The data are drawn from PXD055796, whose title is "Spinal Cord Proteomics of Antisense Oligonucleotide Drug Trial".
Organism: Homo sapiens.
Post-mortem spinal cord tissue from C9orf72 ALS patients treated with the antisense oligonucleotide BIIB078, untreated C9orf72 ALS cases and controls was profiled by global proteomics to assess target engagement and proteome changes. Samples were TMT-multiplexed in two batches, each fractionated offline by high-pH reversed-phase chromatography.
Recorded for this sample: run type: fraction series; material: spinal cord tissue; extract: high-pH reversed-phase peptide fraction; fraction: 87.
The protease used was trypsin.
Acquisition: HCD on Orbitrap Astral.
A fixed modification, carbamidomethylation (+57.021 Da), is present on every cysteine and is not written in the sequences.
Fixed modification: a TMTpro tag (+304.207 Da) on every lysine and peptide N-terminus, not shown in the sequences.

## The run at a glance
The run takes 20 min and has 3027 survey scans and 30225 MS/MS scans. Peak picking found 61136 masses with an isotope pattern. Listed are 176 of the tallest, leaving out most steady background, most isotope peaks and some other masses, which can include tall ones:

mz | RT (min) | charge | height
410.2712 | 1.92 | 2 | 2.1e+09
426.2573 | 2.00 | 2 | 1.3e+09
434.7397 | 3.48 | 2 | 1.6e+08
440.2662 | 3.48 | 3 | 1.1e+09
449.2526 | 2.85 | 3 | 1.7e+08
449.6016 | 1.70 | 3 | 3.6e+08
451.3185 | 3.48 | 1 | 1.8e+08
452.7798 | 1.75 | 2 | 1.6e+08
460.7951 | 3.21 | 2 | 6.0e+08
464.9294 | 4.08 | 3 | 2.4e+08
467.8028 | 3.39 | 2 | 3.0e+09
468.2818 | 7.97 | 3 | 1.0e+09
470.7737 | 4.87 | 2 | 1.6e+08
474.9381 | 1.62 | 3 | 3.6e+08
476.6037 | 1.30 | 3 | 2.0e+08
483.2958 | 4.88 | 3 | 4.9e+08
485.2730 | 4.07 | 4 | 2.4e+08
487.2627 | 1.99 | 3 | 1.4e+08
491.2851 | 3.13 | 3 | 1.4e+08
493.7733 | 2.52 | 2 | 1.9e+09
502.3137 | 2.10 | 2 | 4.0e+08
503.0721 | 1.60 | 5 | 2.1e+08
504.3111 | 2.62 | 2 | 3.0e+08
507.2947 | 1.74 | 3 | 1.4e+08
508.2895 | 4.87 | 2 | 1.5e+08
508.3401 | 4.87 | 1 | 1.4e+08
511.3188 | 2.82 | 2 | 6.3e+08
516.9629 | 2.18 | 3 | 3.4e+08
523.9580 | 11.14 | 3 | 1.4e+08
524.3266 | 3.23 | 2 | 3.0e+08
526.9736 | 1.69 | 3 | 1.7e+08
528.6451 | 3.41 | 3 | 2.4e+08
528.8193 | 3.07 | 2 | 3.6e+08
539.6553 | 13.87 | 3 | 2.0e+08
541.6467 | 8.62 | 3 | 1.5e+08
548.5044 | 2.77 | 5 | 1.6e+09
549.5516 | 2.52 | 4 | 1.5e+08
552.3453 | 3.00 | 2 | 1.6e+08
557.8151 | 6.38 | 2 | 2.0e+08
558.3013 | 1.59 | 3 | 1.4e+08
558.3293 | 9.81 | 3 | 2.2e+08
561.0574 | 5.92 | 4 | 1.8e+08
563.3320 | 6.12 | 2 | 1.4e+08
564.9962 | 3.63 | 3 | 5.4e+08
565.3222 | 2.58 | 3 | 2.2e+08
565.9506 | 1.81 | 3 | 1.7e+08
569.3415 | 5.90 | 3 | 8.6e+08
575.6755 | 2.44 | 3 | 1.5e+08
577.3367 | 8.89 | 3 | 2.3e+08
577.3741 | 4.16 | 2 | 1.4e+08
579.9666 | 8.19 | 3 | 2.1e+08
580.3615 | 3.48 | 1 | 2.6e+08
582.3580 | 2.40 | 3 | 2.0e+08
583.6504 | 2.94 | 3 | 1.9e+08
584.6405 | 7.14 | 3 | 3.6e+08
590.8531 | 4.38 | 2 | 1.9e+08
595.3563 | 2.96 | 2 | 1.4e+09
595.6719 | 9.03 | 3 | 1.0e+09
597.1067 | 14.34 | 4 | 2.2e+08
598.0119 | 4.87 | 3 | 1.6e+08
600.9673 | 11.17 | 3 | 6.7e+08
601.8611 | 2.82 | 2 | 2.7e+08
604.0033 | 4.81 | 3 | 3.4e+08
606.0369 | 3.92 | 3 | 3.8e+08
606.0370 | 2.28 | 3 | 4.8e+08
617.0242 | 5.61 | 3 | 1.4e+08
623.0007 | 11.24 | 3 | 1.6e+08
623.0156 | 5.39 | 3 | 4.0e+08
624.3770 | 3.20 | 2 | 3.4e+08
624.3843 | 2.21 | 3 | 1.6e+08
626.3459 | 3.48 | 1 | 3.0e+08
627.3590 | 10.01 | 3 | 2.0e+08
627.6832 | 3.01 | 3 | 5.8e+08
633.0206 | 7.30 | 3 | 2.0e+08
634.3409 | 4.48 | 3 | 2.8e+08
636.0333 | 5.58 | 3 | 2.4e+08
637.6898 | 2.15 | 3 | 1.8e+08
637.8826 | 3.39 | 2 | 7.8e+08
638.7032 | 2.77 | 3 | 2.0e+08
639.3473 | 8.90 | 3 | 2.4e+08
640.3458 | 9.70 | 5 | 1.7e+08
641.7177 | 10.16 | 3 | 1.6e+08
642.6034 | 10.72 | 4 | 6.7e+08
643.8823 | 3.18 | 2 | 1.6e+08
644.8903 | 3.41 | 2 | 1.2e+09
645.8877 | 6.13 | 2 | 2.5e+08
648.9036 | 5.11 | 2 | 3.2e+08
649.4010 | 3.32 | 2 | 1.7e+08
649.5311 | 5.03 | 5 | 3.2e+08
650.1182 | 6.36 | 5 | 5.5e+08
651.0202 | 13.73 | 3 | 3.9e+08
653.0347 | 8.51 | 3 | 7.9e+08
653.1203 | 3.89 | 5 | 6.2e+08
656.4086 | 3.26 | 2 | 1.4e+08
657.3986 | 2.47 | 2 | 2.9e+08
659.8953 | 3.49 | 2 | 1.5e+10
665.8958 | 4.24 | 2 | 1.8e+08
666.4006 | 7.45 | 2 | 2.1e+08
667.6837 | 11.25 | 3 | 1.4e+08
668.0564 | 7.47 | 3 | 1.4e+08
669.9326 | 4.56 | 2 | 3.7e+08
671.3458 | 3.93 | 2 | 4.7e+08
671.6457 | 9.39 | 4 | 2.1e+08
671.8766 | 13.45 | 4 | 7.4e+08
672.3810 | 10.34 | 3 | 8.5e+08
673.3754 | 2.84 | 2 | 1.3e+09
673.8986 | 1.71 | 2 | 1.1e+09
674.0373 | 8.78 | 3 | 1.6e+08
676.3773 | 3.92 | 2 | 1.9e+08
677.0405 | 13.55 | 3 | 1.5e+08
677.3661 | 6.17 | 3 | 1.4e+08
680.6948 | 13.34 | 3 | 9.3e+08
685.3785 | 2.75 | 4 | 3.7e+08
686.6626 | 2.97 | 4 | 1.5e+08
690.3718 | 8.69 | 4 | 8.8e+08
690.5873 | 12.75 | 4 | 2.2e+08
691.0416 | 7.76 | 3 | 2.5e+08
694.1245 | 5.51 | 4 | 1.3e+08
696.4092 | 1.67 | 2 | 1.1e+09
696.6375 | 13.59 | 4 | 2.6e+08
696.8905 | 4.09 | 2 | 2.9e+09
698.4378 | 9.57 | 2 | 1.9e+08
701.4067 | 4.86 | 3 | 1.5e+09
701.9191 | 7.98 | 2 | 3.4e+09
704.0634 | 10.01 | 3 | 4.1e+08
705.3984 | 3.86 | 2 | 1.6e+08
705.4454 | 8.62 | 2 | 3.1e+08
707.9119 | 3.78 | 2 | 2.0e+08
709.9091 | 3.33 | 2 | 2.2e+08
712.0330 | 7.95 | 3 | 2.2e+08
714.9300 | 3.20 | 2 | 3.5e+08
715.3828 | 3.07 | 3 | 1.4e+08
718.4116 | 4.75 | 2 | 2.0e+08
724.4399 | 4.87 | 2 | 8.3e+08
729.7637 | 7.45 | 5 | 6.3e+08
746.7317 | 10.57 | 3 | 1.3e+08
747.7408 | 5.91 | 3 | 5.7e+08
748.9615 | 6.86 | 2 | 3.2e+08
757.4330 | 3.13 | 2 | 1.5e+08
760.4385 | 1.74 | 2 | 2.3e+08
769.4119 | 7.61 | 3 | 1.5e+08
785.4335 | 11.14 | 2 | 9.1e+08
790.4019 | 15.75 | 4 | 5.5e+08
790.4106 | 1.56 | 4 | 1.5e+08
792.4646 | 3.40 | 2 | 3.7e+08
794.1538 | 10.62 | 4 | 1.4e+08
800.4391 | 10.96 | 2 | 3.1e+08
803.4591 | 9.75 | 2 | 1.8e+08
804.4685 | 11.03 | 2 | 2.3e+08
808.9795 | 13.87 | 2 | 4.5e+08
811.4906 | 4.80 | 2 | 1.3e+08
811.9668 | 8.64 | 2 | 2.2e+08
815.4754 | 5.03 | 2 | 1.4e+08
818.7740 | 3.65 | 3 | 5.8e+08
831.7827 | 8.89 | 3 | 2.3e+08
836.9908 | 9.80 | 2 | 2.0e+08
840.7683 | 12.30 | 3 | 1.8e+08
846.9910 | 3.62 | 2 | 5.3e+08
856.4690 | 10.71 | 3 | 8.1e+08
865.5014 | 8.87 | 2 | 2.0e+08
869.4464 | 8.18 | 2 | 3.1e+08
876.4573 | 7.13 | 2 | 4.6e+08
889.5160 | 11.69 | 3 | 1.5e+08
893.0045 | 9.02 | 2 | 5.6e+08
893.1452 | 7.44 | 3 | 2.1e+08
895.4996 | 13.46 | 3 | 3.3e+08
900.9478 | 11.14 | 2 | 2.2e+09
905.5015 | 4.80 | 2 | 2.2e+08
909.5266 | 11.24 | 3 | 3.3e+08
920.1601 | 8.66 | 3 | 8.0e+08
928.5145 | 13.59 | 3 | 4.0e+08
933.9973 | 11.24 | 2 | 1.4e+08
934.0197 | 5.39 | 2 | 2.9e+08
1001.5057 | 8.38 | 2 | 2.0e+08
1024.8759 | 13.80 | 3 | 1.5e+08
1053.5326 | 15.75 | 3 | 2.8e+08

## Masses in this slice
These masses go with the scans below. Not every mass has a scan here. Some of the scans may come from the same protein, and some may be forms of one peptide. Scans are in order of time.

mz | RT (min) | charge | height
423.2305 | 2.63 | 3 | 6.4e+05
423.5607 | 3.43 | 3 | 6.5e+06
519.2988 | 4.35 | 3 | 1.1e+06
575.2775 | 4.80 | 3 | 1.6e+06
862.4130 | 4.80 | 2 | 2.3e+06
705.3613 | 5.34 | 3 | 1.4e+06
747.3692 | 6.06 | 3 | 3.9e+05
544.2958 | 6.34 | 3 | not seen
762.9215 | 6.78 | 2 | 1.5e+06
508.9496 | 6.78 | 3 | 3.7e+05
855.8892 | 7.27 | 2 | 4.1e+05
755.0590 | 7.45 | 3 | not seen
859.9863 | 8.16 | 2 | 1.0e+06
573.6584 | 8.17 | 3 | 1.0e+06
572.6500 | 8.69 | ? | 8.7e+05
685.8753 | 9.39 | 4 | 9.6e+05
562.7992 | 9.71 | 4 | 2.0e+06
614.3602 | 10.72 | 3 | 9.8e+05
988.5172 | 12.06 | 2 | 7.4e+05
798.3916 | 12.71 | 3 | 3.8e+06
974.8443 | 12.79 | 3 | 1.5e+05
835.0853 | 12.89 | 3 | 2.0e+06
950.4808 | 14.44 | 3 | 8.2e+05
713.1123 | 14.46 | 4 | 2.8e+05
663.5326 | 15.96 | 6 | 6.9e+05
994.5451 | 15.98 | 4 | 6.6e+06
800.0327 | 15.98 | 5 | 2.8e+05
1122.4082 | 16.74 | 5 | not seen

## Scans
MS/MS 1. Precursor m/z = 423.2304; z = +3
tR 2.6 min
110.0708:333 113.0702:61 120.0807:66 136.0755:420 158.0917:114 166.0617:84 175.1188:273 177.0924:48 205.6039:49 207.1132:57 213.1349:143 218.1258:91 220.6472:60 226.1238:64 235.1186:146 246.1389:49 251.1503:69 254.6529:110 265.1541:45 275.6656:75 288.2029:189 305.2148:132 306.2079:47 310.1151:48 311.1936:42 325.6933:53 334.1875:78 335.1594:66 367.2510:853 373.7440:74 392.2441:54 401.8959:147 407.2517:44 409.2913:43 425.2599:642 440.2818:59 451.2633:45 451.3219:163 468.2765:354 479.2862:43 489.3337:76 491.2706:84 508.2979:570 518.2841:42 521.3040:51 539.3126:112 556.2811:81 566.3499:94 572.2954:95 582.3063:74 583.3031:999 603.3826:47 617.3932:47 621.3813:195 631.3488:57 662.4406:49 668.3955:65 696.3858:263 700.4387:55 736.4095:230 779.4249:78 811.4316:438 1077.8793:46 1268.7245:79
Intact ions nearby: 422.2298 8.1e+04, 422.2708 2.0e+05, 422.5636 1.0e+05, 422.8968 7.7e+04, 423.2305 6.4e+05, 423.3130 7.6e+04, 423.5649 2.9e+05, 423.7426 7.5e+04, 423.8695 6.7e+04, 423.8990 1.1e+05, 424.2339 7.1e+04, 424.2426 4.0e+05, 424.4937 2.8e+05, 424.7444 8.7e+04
Top hit: YDIM[Oxidation]HLR
Estimated probability: 0.99
Other contenders: n/a
Interpreted peaks:
110.0708 imm(H)
136.0755 imm(Y)
158.0917 y1-17
175.1188 y1
213.1349 y3^2+
251.1503 internal HL
288.2029 y2
305.2148 tag ion
401.8959 precursor-64^3+
407.2517 y3-18
425.2599 y3
440.2818 a1
468.2765 b1
508.2979 y4-64
572.2954 y4
583.3031 b2
621.3813 y5-64
668.3955 a3
696.3858 b3
736.4095 y6-64
779.4249 b4-64

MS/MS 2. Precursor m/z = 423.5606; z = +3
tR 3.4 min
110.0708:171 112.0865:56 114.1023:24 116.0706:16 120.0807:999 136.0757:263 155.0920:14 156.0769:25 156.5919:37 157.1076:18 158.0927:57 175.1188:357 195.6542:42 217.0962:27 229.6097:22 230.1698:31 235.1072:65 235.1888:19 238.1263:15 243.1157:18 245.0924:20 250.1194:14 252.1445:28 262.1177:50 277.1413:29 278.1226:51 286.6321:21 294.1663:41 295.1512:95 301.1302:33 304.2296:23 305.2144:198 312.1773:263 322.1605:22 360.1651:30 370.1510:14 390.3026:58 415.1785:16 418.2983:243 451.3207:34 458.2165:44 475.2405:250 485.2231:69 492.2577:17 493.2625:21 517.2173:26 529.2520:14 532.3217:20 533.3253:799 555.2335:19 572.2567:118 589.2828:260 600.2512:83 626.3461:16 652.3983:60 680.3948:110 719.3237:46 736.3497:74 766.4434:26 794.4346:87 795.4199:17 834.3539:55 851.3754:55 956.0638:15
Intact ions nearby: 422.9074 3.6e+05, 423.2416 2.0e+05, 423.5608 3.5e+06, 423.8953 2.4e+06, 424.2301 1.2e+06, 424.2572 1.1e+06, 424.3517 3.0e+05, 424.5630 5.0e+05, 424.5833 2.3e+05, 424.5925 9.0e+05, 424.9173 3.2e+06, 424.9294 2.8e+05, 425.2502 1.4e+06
Top hit: LDFNYHR
Estimated probability: 0.99
Other contenders: n/a
Interpreted peaks:
110.0708 imm(H)
112.0865 imm(R-17)
120.0807 imm(F)
136.0757 imm(Y)
156.5919 y2^2+
157.1076 y1-18
158.0927 y1-17
175.1188 y1
229.6097 y3-17^2+
238.1263 y3^2+
262.1177 internal FN
286.6321 y4-17^2+
294.1663 y2-18
301.1302 internal YH
305.2144 tag ion
312.1773 y2
360.1651 y5-17^2+
390.3026 a1
418.2983 b1
458.2165 y3-17
475.2405 y3
533.3253 b2
572.2567 y4-17
589.2828 y4
652.3983 a3
680.3948 b3
719.3237 y5-17
736.3497 y5
766.4434 a4
794.4346 b4
834.3539 y6-17
851.3754 y6

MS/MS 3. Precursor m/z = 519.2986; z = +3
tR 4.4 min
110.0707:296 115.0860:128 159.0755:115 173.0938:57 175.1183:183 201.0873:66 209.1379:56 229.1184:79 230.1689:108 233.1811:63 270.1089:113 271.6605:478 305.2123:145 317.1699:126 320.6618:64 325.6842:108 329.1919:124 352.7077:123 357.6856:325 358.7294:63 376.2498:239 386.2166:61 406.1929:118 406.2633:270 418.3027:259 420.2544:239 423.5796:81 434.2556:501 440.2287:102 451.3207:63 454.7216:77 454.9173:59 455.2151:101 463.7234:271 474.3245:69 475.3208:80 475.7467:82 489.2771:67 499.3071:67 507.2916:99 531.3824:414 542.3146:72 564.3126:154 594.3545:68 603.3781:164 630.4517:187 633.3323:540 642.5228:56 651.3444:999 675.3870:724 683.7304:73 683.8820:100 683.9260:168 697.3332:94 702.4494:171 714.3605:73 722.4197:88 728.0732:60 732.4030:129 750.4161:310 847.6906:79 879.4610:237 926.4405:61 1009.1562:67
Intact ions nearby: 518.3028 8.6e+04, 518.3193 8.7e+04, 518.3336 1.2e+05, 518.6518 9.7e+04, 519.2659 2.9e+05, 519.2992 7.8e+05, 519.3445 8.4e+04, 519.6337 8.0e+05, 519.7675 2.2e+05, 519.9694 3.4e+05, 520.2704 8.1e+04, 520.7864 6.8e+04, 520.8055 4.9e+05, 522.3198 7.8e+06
Top hit: LLVPDGDGRPGR
Estimated probability: 0.99
Other contenders: n/a
Interpreted peaks:
175.1183 y1
270.1089 internal PDG
271.6605 y5^2+
305.2123 tag ion
320.6618 y6-17^2+
329.1919 y3
357.6856 y7^2+
406.1929 y8-18^2+
454.7216 y9-18^2+
455.2151 y9-17^2+
463.7234 y9^2+
531.3824 b2
542.3146 y5
630.4517 b3
697.3332 y7-17
714.3605 y7
926.4405 y9

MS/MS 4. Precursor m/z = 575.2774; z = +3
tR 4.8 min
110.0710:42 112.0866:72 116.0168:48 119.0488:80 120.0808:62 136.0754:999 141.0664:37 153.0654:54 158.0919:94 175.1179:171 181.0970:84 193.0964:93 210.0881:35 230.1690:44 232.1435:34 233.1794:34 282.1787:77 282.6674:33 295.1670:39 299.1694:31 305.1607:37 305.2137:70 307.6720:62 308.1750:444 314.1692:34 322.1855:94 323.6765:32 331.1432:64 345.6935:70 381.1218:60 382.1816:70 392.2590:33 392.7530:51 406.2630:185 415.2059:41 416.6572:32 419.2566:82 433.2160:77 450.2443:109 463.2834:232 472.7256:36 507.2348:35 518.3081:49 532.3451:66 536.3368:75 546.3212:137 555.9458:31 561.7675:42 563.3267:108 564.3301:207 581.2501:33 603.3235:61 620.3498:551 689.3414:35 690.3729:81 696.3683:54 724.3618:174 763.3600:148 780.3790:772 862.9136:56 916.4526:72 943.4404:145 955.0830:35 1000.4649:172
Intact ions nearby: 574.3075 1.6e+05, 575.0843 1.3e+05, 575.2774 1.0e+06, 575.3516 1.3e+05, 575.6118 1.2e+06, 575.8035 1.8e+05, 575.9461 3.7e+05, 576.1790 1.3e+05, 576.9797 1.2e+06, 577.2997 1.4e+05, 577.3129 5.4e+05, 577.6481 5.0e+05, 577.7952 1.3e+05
Top hit: TGTCGYCGLQFR
Estimated probability: 0.99
Other contenders: n/a
Interpreted peaks:
112.0866 imm(R-17)
120.0808 imm(F)
136.0754 imm(Y)
158.0919 y1-17
175.1179 y1
299.1694 internal GLQ
305.1607 y2-17
305.2137 tag ion
322.1855 y2
331.1432 internal CGL
381.1218 internal CGY
382.1816 y6-17^2+
406.2630 b1
433.2160 y3-17
450.2443 y3
463.2834 b2
536.3368 a3
546.3212 b3-18
563.3267 y4
564.3301 b3
603.3235 y5-17
620.3498 y5
696.3683 a4
724.3618 b4
763.3600 b5-18
780.3790 y6
943.4404 y7
1000.4649 y8

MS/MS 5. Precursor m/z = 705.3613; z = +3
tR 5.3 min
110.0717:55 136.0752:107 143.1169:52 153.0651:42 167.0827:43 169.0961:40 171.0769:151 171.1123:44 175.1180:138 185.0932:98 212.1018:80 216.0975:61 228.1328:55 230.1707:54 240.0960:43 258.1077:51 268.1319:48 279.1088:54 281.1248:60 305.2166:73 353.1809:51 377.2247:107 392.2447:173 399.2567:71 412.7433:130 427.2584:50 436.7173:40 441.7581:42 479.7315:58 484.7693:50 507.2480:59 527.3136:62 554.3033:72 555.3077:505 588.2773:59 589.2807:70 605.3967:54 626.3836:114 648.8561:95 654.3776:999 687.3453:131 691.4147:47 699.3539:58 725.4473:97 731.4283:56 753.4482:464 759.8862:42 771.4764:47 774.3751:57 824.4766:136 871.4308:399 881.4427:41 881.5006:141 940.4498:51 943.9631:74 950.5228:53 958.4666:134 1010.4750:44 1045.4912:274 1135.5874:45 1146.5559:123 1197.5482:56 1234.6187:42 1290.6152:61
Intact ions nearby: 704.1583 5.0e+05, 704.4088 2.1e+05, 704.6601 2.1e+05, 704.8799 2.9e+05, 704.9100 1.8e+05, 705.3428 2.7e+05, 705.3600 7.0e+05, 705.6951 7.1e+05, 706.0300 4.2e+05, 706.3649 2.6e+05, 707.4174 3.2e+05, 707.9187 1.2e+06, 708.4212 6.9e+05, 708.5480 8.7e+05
Top hit: SYVVAGSTSSPSVSYYR
Estimated probability: 0.99
Other contenders: n/a
Interpreted peaks:
136.0752 imm(Y)
143.1169 internal VA-28
167.0827 internal SP-18
171.1123 internal VA
175.1180 y1
185.0932 internal SP
216.0975 internal AGS
228.1328 internal VAG
392.2447 b1
479.7315 y8^2+
527.3136 a2
555.3077 b2
588.2773 y4
626.3836 a3
654.3776 b3
687.3453 y5
699.3539 precursor-18^3+
725.4473 a4
753.4482 b4
774.3751 y6
824.4766 b5
871.4308 y7
881.5006 b6
940.4498 y8-18
950.5228 b7-18
958.4666 y8
1045.4912 y9
1146.5559 y10

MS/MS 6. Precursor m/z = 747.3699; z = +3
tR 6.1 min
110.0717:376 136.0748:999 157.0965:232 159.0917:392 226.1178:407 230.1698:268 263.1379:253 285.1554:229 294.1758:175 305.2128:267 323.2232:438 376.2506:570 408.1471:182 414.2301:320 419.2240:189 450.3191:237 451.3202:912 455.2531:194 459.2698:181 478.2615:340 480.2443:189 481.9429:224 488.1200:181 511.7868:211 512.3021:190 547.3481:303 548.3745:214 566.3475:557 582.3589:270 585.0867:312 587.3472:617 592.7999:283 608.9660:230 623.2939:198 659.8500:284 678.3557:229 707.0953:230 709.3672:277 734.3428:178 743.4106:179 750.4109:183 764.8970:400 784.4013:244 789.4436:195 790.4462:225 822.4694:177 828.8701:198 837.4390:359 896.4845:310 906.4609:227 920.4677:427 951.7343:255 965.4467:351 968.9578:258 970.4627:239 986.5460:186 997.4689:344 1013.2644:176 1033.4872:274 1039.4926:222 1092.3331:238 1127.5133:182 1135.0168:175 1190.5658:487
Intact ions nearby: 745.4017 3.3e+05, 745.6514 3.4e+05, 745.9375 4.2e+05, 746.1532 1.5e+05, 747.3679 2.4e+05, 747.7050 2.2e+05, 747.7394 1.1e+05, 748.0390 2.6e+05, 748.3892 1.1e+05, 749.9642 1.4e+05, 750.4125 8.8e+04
Top hit: APNYSCVM[Oxidation]TGSWDK
Estimated probability: 0.99
Other contenders: n/a
Interpreted peaks:
136.0748 imm(Y)
159.0917 imm(W)
305.2128 tag ion
376.2506 b1
451.3202 y1
566.3475 y2
587.3472 b3
750.4109 b4
837.4390 b5
896.4845 y5
997.4689 b6

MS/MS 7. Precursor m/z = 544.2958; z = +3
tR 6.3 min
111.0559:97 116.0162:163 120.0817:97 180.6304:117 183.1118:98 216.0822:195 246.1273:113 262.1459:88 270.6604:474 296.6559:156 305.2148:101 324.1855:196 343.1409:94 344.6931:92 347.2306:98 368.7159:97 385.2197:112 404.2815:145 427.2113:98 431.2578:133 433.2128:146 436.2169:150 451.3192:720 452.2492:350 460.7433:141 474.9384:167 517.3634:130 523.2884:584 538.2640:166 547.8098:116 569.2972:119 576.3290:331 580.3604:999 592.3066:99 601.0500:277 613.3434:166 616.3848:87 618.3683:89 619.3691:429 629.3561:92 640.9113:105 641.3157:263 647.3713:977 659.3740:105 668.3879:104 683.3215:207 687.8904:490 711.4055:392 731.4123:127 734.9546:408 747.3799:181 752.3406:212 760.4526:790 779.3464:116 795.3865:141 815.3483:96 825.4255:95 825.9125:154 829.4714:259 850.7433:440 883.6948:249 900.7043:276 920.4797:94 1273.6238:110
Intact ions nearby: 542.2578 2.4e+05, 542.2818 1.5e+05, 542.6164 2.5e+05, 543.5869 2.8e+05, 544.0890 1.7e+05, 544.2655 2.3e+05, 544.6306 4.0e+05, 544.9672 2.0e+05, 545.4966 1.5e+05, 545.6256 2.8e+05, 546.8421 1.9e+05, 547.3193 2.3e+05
Top hit: VDGALCMEK
Estimated probability: 0.99
Other contenders: n/a
Interpreted peaks:
305.2148 tag ion
404.2815 b1
427.2113 y4-18^2+
436.2169 y4^2+
451.3192 y1
576.3290 b3
580.3604 y2
619.3691 a4
629.3561 b4-18
647.3713 b4
711.4055 y3
760.4526 b5
920.4797 b6

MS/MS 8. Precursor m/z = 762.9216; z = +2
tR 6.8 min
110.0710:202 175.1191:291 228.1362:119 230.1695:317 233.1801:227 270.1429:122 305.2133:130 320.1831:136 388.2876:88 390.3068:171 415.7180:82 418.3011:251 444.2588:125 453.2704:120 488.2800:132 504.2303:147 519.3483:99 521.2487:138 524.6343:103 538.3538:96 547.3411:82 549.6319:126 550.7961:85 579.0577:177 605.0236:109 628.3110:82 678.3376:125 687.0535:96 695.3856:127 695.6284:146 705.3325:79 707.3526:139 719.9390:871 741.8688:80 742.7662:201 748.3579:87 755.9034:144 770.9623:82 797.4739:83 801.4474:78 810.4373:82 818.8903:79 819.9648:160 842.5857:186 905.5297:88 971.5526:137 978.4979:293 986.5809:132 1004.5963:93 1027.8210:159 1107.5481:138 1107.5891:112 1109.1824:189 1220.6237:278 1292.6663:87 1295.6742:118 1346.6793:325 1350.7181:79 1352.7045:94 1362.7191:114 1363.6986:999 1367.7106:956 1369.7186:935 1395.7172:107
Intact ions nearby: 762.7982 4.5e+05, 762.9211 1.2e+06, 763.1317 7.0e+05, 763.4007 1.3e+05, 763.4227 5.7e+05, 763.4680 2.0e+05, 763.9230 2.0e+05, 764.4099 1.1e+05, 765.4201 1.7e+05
Top hit: IEASLSVQMSR
Estimated probability: 0.99
Other contenders: n/a
Interpreted peaks:
175.1191 y1
305.2133 tag ion
390.3068 a1
418.3011 b1
504.2303 y4-17
519.3483 a2
521.2487 y4
547.3411 b2
707.3526 y6
905.5297 b6
978.4979 y9
986.5809 b7-18
1004.5963 b7
1107.5481 y10
1350.7181 b10

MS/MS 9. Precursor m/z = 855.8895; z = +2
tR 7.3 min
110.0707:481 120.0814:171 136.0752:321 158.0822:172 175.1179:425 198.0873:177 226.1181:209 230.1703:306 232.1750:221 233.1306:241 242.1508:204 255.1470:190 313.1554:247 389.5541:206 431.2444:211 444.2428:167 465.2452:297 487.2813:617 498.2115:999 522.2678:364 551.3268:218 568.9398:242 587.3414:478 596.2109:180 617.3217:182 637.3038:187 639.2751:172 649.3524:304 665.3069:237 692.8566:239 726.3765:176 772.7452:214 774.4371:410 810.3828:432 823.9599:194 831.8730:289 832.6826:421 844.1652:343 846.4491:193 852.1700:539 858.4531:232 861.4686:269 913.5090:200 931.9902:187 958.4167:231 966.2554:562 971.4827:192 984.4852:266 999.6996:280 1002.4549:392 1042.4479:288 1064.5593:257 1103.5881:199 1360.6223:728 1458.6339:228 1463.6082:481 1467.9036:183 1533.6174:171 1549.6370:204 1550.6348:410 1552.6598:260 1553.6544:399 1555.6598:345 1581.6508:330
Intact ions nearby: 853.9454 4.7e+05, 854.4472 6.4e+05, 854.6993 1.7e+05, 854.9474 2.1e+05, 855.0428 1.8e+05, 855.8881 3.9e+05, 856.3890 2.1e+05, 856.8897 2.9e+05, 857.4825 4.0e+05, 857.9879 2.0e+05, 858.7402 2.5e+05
Top hit: CGFGVCLDCYR
Estimated probability: 0.98
Other contenders: n/a
Interpreted peaks:
120.0814 imm(F)
136.0752 imm(Y)
175.1179 y1
465.2452 b1
498.2115 y3
522.2678 b2
596.2109 y4-17
1042.4479 y8

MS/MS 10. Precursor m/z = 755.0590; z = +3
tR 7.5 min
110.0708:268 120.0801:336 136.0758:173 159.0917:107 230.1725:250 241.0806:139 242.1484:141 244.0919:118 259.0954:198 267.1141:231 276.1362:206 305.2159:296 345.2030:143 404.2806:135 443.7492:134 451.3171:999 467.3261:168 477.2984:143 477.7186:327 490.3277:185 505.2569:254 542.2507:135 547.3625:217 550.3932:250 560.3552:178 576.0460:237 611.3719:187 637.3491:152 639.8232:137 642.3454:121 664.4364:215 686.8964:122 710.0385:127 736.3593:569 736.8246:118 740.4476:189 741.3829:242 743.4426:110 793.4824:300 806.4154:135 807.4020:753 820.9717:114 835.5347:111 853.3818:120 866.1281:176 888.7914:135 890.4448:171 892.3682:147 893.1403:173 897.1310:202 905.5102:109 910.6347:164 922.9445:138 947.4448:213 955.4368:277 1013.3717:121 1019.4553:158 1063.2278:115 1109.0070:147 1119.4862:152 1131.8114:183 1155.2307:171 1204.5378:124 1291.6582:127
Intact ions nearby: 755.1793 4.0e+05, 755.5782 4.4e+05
Top hit: VCGDAM[Oxidation]FQLQENVK
Estimated probability: 0.99
Other contenders: n/a
Interpreted peaks:
120.0801 imm(F)
244.0919 internal GDA
305.2159 tag ion
404.2806 b1
451.3171 y1
550.3932 y2
664.4364 y3
736.3593 b4
793.4824 y4
807.4020 b5
890.4448 b6-64

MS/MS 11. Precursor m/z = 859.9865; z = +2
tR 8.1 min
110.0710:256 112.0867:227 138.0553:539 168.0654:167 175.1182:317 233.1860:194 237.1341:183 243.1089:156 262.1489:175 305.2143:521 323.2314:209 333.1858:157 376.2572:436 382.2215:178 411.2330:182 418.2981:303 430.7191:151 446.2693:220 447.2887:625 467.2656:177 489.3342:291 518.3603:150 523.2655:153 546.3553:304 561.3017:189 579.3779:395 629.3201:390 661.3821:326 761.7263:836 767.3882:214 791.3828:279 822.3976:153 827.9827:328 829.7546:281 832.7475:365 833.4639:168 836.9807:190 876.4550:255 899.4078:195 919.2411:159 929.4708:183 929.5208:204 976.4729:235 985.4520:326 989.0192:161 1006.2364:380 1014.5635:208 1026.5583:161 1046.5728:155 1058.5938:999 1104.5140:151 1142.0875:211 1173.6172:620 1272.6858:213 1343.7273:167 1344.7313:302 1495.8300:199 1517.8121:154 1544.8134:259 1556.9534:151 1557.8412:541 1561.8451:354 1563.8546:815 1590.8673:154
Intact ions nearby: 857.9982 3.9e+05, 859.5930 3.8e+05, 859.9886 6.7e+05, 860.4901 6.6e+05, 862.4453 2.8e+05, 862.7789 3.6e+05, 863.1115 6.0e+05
Top hit: AAVDATVNQVLASR
Estimated probability: 0.99
Other contenders: n/a
Interpreted peaks:
112.0867 imm(R-17)
175.1182 y1
262.1489 y2
305.2143 tag ion
333.1858 y3
446.2693 y4
447.2887 b2
518.3603 a3
546.3553 b3
661.3821 b4
833.4639 b6
1046.5728 b8
1058.5938 y10
1173.6172 y11
1272.6858 y12
1343.7273 y13

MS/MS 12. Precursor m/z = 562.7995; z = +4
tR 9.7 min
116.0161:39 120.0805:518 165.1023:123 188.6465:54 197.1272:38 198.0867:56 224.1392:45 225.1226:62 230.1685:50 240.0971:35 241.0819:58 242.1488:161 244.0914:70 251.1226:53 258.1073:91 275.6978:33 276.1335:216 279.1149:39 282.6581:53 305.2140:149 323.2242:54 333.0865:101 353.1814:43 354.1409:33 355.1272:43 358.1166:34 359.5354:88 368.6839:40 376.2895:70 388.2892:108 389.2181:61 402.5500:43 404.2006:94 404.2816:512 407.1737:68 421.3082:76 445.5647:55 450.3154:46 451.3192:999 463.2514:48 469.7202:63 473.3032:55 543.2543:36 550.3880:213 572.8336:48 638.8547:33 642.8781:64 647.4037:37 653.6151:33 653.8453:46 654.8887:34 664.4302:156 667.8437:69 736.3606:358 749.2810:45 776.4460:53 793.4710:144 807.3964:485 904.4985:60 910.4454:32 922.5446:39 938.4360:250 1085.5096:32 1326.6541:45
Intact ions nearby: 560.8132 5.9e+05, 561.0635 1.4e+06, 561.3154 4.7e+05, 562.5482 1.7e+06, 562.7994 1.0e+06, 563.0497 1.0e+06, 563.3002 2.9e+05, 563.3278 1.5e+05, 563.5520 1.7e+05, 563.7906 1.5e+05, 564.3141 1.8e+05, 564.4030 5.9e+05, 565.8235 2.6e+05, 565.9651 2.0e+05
Top hit: VCGDAMFQLQENVK isolated at M+1
Estimated probability: 0.99
Other contenders: n/a
Interpreted peaks:
120.0805 imm(F)
240.0971 internal QE-18
242.1488 internal QL
244.0914 internal EN
251.1226 internal MF-28
258.1073 internal QE
275.6978 y2^2+
276.1335 internal FQ
279.1149 internal MF
305.2140 tag ion
333.0865 internal CGD
376.2895 a1
389.2181 internal FQL
404.2816 b1
407.1737 internal MFQ
451.3192 y1
550.3880 y2
572.8336 y7-18^2+
647.4037 y3-17
664.4302 y3
736.3606 b4
776.4460 y4-17
793.4710 y4
807.3964 b5
904.4985 y5-17
910.4454 a6
938.4360 b6
1085.5096 b7
1326.6541 b9

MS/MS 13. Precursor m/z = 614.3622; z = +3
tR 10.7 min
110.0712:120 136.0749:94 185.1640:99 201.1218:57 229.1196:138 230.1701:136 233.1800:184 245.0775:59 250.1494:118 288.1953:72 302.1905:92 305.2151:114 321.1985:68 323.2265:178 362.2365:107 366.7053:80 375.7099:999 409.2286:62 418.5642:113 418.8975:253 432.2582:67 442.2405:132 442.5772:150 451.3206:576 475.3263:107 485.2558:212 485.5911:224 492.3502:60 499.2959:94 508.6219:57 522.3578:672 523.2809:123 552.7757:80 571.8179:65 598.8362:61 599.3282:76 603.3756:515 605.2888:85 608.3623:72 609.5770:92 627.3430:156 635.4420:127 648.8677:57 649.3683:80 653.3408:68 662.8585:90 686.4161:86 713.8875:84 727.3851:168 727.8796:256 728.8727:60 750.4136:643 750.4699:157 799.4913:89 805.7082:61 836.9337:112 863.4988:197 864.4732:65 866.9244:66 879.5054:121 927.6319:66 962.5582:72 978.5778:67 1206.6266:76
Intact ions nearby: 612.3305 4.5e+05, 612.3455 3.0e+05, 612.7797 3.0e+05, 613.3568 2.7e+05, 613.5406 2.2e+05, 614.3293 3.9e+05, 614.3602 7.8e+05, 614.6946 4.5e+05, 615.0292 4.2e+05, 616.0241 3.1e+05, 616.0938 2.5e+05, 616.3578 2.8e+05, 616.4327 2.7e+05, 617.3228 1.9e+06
Top hit: LGQM[Oxidation]LVEDIAK
Estimated probability: 0.98
Other contenders: n/a
Interpreted peaks:
305.2151 tag ion
451.3206 y1
475.3263 b2
522.3578 y2
603.3756 b3
608.3623 precursor-18^3+
635.4420 y3
686.4161 b4-64
750.4136 b4
750.4699 y4
863.4988 b5
879.5054 y5
962.5582 b6
978.5778 y6
1206.6266 b8

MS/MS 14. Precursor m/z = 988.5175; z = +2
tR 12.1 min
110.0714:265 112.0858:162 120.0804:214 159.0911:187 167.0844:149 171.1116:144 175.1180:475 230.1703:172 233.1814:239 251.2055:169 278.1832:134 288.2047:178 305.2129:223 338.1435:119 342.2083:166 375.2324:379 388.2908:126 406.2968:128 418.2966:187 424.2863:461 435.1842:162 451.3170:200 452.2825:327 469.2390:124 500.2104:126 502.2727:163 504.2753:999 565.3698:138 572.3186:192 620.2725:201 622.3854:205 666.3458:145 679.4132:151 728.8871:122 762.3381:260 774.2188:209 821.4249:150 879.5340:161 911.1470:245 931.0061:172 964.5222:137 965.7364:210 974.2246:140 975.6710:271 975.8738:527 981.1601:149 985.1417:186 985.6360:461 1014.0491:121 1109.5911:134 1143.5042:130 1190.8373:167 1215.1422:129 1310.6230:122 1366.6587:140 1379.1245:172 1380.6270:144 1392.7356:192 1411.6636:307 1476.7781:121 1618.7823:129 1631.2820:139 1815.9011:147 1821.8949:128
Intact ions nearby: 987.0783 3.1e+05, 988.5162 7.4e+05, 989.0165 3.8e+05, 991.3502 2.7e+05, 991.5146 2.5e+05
Top hit: FIGGLSFETTDESLR
Estimated probability: 0.99
Other contenders: n/a
Interpreted peaks:
112.0858 imm(R-17)
120.0804 imm(F)
175.1180 y1
288.2047 y2
305.2129 tag ion
375.2324 y3
424.2863 a1
452.2825 b1
504.2753 y4
565.3698 b2
622.3854 b3
679.4132 b4
879.5340 b6
1411.6636 y13

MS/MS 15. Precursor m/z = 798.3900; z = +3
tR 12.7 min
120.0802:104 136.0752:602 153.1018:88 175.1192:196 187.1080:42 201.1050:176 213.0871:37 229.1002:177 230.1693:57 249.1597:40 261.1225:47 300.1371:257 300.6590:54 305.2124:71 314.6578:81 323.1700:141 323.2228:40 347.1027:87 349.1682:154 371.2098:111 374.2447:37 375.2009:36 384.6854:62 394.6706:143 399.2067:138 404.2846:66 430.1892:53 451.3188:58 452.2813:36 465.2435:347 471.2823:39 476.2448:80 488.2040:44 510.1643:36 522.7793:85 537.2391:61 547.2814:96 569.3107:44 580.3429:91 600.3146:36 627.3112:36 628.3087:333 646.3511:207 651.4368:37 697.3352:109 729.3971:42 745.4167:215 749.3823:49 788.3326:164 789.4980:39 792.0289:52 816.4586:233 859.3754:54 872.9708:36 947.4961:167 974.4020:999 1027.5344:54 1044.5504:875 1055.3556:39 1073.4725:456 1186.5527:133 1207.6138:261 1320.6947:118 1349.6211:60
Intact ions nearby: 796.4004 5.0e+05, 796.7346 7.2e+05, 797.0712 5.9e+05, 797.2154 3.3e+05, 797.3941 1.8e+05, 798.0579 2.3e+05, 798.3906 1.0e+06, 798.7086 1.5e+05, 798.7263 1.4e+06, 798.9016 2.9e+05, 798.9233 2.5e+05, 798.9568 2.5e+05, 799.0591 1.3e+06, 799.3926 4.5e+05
Top hit: CYCADVIYPMAVVATAER
Estimated probability: 0.99
Other contenders: n/a
Interpreted peaks:
136.0752 imm(Y)
175.1192 y1
201.1050 internal PM-28
229.1002 internal PM
261.1225 internal YP
300.1371 internal PMA
305.2124 tag ion
347.1027 internal CAD
375.2009 y3
399.2067 internal PMAV
465.2435 b1
476.2448 y4
510.1643 internal YCAD
522.7793 y10^2+
547.2814 y5
569.3107 internal PMAVVA
600.3146 a2
628.3087 b2
646.3511 y6
745.4167 y7
788.3326 b3
816.4586 y8
859.3754 b4
947.4961 y9
974.4020 b5
1027.5344 y10-17
1044.5504 y10
1073.4725 b6
1186.5527 b7
1207.6138 y11
1320.6947 y12
1349.6211 b8

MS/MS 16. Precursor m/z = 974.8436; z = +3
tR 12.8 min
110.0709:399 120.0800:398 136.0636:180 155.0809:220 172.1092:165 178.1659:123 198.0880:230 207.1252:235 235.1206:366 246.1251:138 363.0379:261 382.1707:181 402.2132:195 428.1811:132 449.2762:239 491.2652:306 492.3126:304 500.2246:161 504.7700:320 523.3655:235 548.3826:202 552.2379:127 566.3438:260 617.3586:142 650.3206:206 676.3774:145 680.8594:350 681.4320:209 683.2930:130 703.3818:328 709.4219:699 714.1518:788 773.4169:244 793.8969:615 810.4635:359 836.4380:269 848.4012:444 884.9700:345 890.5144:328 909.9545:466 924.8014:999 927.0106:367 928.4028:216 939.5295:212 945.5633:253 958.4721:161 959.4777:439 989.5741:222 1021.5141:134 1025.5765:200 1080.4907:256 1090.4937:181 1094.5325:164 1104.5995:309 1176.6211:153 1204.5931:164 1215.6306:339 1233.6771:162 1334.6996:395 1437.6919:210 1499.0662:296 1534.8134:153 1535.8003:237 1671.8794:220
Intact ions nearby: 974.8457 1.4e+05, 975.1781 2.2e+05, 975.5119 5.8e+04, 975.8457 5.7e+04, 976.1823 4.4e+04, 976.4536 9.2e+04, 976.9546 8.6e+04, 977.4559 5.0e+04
Top hit: SGLFTNTEPHSITEDVTISAVMLR
Estimated probability: 0.99
Other contenders: n/a
Interpreted peaks:
110.0709 imm(H)
120.0800 imm(F)
402.2132 y3-17
449.2762 b2
676.3774 y6
709.4219 b4
810.4635 b5
836.4380 y15^2+
884.9700 y16^2+
890.5144 y8
909.9545 b14^2+
958.4721 b15-18^2+
989.5741 y9
1025.5765 b7
1104.5995 y10
1215.6306 y11-18
1334.6996 y12
1534.8134 y14
1671.8794 y15

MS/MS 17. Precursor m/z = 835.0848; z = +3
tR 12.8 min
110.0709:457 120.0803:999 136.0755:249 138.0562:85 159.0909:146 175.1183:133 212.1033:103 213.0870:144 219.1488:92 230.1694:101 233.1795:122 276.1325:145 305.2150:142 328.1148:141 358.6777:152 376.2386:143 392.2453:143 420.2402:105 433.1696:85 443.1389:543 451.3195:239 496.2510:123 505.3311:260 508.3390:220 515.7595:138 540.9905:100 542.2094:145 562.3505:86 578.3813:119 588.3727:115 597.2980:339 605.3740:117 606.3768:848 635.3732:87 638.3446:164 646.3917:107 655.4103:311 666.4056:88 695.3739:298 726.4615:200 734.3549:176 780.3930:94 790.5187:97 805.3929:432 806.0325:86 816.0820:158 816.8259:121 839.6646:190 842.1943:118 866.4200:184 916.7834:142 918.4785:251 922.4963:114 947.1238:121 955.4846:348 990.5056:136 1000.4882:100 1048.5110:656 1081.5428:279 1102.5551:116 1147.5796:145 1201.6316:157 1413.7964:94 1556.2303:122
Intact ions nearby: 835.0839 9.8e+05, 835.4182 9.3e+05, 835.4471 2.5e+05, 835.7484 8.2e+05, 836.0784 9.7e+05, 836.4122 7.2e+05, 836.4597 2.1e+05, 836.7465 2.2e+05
Top hit: SLTPDDDVFQYLAHTYASR
Estimated probability: 0.99
Other contenders: n/a
Interpreted peaks:
110.0709 imm(H)
120.0803 imm(F)
136.0755 imm(Y)
175.1183 y1
213.0870 internal PD
276.1325 internal FQ
305.2150 tag ion
328.1148 internal PDD
358.6777 y6-18^2+
392.2453 b1
443.1389 internal PDDD
496.2510 y4
505.3311 b2
542.2094 internal PDDDV
578.3813 a3
588.3727 b3-18
597.2980 y5
606.3768 b3
734.3549 y6
805.3929 y7
918.4785 y8
1048.5110 b7
1081.5428 y9
1147.5796 b8

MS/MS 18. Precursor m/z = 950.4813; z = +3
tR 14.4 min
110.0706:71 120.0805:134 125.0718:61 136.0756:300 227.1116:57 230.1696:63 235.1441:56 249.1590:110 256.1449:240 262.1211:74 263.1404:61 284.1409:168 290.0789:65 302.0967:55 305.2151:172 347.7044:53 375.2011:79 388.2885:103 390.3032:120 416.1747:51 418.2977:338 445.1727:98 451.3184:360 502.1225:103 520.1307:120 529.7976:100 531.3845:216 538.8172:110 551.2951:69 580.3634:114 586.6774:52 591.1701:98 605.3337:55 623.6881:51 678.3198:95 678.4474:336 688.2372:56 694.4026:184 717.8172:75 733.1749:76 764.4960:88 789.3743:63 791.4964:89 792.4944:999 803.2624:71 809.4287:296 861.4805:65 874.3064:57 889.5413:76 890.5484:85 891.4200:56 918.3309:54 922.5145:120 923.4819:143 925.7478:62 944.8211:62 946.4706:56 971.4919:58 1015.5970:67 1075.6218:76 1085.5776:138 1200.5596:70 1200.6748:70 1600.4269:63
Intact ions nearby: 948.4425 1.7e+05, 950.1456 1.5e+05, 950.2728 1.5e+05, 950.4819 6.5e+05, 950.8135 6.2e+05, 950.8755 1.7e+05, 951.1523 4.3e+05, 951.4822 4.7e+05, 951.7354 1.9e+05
Top hit: ILFNPWCEDDAVYLDNEK
Estimated probability: 0.99
Other contenders: n/a
Interpreted peaks:
120.0805 imm(F)
136.0756 imm(Y)
235.1441 internal VY-28
256.1449 internal PW-28
263.1404 internal VY
284.1409 internal PW
290.0789 internal CE
302.0967 internal DDA
305.2151 tag ion
347.7044 y3^2+
375.2011 internal LFN
390.3032 a1
418.2977 b1
451.3184 y1
520.1307 internal CEDD
531.3845 b2
580.3634 y2
678.4474 b3
688.2372 internal PWCED
694.4026 y3
764.4960 a4
792.4944 b4
803.2624 internal PWCEDD
809.4287 y4
889.5413 b5
890.5484 b5 isotope
922.5145 y5
1075.6218 b6
1085.5776 y6

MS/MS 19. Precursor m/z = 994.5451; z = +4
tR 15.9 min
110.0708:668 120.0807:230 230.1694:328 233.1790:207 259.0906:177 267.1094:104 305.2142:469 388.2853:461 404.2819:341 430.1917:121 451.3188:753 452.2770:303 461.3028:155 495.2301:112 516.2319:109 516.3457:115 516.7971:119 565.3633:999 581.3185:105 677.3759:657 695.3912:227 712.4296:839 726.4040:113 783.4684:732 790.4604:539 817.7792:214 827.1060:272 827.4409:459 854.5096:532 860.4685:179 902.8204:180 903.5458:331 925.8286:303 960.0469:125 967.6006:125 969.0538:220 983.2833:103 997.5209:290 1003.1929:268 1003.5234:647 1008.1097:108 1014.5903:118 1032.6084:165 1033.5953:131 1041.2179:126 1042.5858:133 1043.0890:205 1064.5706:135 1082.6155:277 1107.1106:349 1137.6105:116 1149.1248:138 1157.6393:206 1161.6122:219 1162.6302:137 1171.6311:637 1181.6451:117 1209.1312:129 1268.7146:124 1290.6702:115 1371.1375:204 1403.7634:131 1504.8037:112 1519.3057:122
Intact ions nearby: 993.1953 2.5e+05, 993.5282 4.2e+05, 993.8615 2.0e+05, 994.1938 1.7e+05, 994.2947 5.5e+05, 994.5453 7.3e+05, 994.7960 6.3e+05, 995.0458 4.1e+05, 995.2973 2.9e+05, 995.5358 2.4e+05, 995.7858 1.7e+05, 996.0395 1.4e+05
Top hit: VGTDLLEEEITKFEEHVQSVDIAAFNK isolated at M+1
Estimated probability: 0.99
Other contenders: n/a
Interpreted peaks:
110.0708 imm(H)
120.0807 imm(F)
259.0906 internal EE
267.1094 internal EH
305.2142 tag ion
404.2819 b1
430.1917 internal QSVD
451.3188 y1
461.3028 b2
565.3633 y2
677.3759 b4
712.4296 y3
783.4684 y4
790.4604 b5
827.1060 b16^3+
827.4409 b16^3+ isotope
854.5096 y5
902.8204 b18^3+
903.5458 b6
960.0469 b12-18^2+
969.0538 b12^2+
1003.1929 b21^3+
1003.5234 b21^3+ isotope
1033.5953 b13-18^2+
1042.5858 b13^2+
1043.0890 b13^2+ isotope
1064.5706 b23^3+
1082.6155 y7
1107.1106 b14^2+
1162.6302 b15-18^2+
1171.6311 b15^2+
1268.7146 y9
1290.6702 b9
1403.7634 b10
1504.8037 b11

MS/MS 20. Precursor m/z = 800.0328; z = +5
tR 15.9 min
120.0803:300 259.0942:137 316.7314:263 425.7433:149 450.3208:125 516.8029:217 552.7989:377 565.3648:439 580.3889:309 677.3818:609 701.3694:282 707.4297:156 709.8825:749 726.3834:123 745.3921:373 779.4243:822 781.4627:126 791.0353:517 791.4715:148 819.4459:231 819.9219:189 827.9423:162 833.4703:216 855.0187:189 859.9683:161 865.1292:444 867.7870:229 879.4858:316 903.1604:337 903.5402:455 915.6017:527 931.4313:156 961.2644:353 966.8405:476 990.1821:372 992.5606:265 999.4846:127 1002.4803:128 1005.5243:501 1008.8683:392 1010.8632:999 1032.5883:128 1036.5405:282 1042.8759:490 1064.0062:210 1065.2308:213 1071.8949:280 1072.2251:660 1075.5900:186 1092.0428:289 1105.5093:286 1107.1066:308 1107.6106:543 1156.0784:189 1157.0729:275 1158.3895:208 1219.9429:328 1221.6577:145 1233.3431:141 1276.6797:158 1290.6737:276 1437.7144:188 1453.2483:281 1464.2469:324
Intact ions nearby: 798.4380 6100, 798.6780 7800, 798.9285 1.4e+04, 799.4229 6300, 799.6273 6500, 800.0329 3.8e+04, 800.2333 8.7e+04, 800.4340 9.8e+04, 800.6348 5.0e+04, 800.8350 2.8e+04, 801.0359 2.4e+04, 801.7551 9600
Top hit: VGTDLLEEEITKFEEHVQSVDIAAFNK plus a sodium ion in place of a proton (+21.982 Da), site not determined
Estimated probability: 0.40
Other contenders: something else, probability 0.60
Interpreted peaks:
120.0803 imm(F)
552.7989 y7^2+
565.3648 y2
677.3818 b4
701.3694 y10-17^2+
709.8825 y10^2+
819.4459 y12-17^2+
827.9423 y12^2+
865.1292 y17^3+
903.5402 b6
1032.5883 b7
1071.8949 b23^3+
1072.2251 b23^3+ isotope
1107.1066 b14^2+
1107.6106 b14^2+ isotope
1290.6737 b9

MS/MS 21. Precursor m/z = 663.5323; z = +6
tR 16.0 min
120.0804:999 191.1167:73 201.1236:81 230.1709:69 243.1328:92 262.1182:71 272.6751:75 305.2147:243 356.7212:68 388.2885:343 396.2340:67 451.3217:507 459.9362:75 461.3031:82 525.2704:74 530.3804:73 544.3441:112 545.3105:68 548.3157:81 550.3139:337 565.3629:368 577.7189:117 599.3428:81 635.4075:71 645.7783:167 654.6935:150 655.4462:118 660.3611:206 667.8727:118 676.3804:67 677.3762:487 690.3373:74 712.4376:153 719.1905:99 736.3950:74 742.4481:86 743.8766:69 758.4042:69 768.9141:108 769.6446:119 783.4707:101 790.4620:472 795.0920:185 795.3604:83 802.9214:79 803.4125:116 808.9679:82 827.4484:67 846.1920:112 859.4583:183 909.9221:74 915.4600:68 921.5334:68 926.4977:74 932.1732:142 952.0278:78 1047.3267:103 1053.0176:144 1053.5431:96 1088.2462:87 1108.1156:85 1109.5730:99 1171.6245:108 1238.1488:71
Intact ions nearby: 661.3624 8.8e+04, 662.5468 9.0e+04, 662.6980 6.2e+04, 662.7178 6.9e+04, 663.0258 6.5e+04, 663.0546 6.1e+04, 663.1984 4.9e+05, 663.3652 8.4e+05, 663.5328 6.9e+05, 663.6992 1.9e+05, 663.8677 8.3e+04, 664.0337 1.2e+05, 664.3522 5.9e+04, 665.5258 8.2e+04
Top hit: VGTDLLEEEITKFEEHVQSVDIAAFNK isolated at M+2
Estimated probability: 0.90
Other contenders: n/a
Interpreted peaks:
120.0804 imm(F)
243.1328 internal LE
262.1182 internal FN
305.2147 tag ion
356.7212 y3^2+
451.3217 y1
461.3031 b2
544.3441 b3-18
565.3629 y2
660.3611 precursor-17^6+
677.3762 b4
712.4376 y3
783.4707 y4
790.4620 b5
1088.2462 b24^3+
1171.6245 b15^2+

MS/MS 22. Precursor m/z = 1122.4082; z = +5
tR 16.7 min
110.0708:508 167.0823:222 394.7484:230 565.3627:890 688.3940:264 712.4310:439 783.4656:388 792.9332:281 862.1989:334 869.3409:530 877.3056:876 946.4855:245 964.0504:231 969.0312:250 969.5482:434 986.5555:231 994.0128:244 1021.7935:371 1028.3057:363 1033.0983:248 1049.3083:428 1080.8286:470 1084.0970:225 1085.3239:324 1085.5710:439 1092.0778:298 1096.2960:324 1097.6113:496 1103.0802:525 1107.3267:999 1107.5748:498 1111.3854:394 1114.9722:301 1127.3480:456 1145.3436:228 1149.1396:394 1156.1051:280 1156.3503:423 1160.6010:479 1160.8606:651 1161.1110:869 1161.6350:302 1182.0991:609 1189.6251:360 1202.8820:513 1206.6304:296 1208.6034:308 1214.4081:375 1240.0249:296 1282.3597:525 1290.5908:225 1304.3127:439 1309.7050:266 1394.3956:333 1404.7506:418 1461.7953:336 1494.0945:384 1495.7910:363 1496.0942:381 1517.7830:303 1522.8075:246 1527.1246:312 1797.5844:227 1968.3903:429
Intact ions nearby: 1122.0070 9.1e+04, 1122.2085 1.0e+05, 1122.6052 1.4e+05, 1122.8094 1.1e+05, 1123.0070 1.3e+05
Top hit: LQIQCVVEDDKVGTDLLEEEITKFEEHVQSVDIAAFNK isolated at M+2
Estimated probability: 0.60
Other contenders: something else, probability 0.40
Interpreted peaks:
110.0708 imm(H)
565.3627 y2
712.4310 y3
783.4656 y4
969.0312 b11^2+
1097.6113 b14^2+
1282.3597 b25^3+
1461.7953 b20^2+

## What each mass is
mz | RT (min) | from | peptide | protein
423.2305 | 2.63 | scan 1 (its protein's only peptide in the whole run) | YDIM[Oxidation]HLR | NDUFA9 (rests on one peptide)
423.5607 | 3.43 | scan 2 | LDFNYHR | CPM
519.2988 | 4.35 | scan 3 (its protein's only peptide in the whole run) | LLVPDGDGRPGR | METRNL (rests on one peptide)
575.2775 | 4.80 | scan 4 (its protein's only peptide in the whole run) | TGTCGYCGLQFR | NDUFS6 (rests on one peptide)
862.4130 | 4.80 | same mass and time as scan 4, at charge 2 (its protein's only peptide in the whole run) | TGTCGYCGLQFR | NDUFS6 (rests on one peptide)
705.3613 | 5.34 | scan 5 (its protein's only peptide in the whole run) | SYVVAGSTSSPSVSYYR | PIK3R4 (rests on one peptide)
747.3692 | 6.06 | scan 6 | APNYSCVM[Oxidation]TGSWDK | RAE1
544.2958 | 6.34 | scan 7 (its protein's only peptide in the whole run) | VDGALCMEK | HPX (rests on one peptide)
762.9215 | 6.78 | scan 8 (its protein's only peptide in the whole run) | IEASLSVQMSR | HHATL (rests on one peptide)
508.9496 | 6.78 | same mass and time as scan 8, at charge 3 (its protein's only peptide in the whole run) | IEASLSVQMSR | HHATL (rests on one peptide)
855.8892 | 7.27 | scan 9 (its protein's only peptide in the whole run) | CGFGVCLDCYR | KDM3B (rests on one peptide)
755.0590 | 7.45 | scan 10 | VCGDAM[Oxidation]FQLQENVK | ITGA7
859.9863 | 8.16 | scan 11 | AAVDATVNQVLASR | PDIA6
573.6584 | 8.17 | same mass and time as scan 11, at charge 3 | AAVDATVNQVLASR | PDIA6
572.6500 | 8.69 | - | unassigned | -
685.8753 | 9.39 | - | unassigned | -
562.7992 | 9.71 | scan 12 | VCGDAMFQLQENVK isolated at M+1 | ITGA7
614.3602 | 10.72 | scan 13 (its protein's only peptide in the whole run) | LGQM[Oxidation]LVEDIAK | GGT5 (rests on one peptide)
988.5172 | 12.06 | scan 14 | FIGGLSFETTDESLR | HNRNPA1 (or a close relative)
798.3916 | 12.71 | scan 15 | CYCADVIYPMAVVATAER | RAE1
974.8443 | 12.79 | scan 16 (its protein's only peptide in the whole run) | SGLFTNTEPHSITEDVTISAVMLR | NUP107 (rests on one peptide)
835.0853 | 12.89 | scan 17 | SLTPDDDVFQYLAHTYASR | CPM
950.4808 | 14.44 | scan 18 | ILFNPWCEDDAVYLDNEK | F13A1
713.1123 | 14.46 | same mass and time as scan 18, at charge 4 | ILFNPWCEDDAVYLDNEK | F13A1
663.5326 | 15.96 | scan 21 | VGTDLLEEEITKFEEHVQSVDIAAFNK isolated at M+2 | EEF1D
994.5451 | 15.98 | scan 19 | VGTDLLEEEITKFEEHVQSVDIAAFNK isolated at M+1 | EEF1D
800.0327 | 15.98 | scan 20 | VGTDLLEEEITKFEEHVQSVDIAAFNK, carrying a sodium ion in place of a proton (+21.982 Da) at an undetermined site (only a guess) | EEF1D, if the peptide is right
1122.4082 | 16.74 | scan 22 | LQIQCVVEDDKVGTDLLEEEITKFEEHVQSVDIAAFNK isolated at M+2 (uncertain) | EEF1D, if the peptide is right

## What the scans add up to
- Scans 2 and 17: 2 peptides of Carboxypeptidase M (CPM, P14384). These scans cover residues 18-24 and 214-232 of its 443 residues.
- Scans 6 and 15: 2 peptides of mRNA export factor RAE1 (RAE1, P78406). These scans cover residues 138-151 and 173-190 of its 368 residues.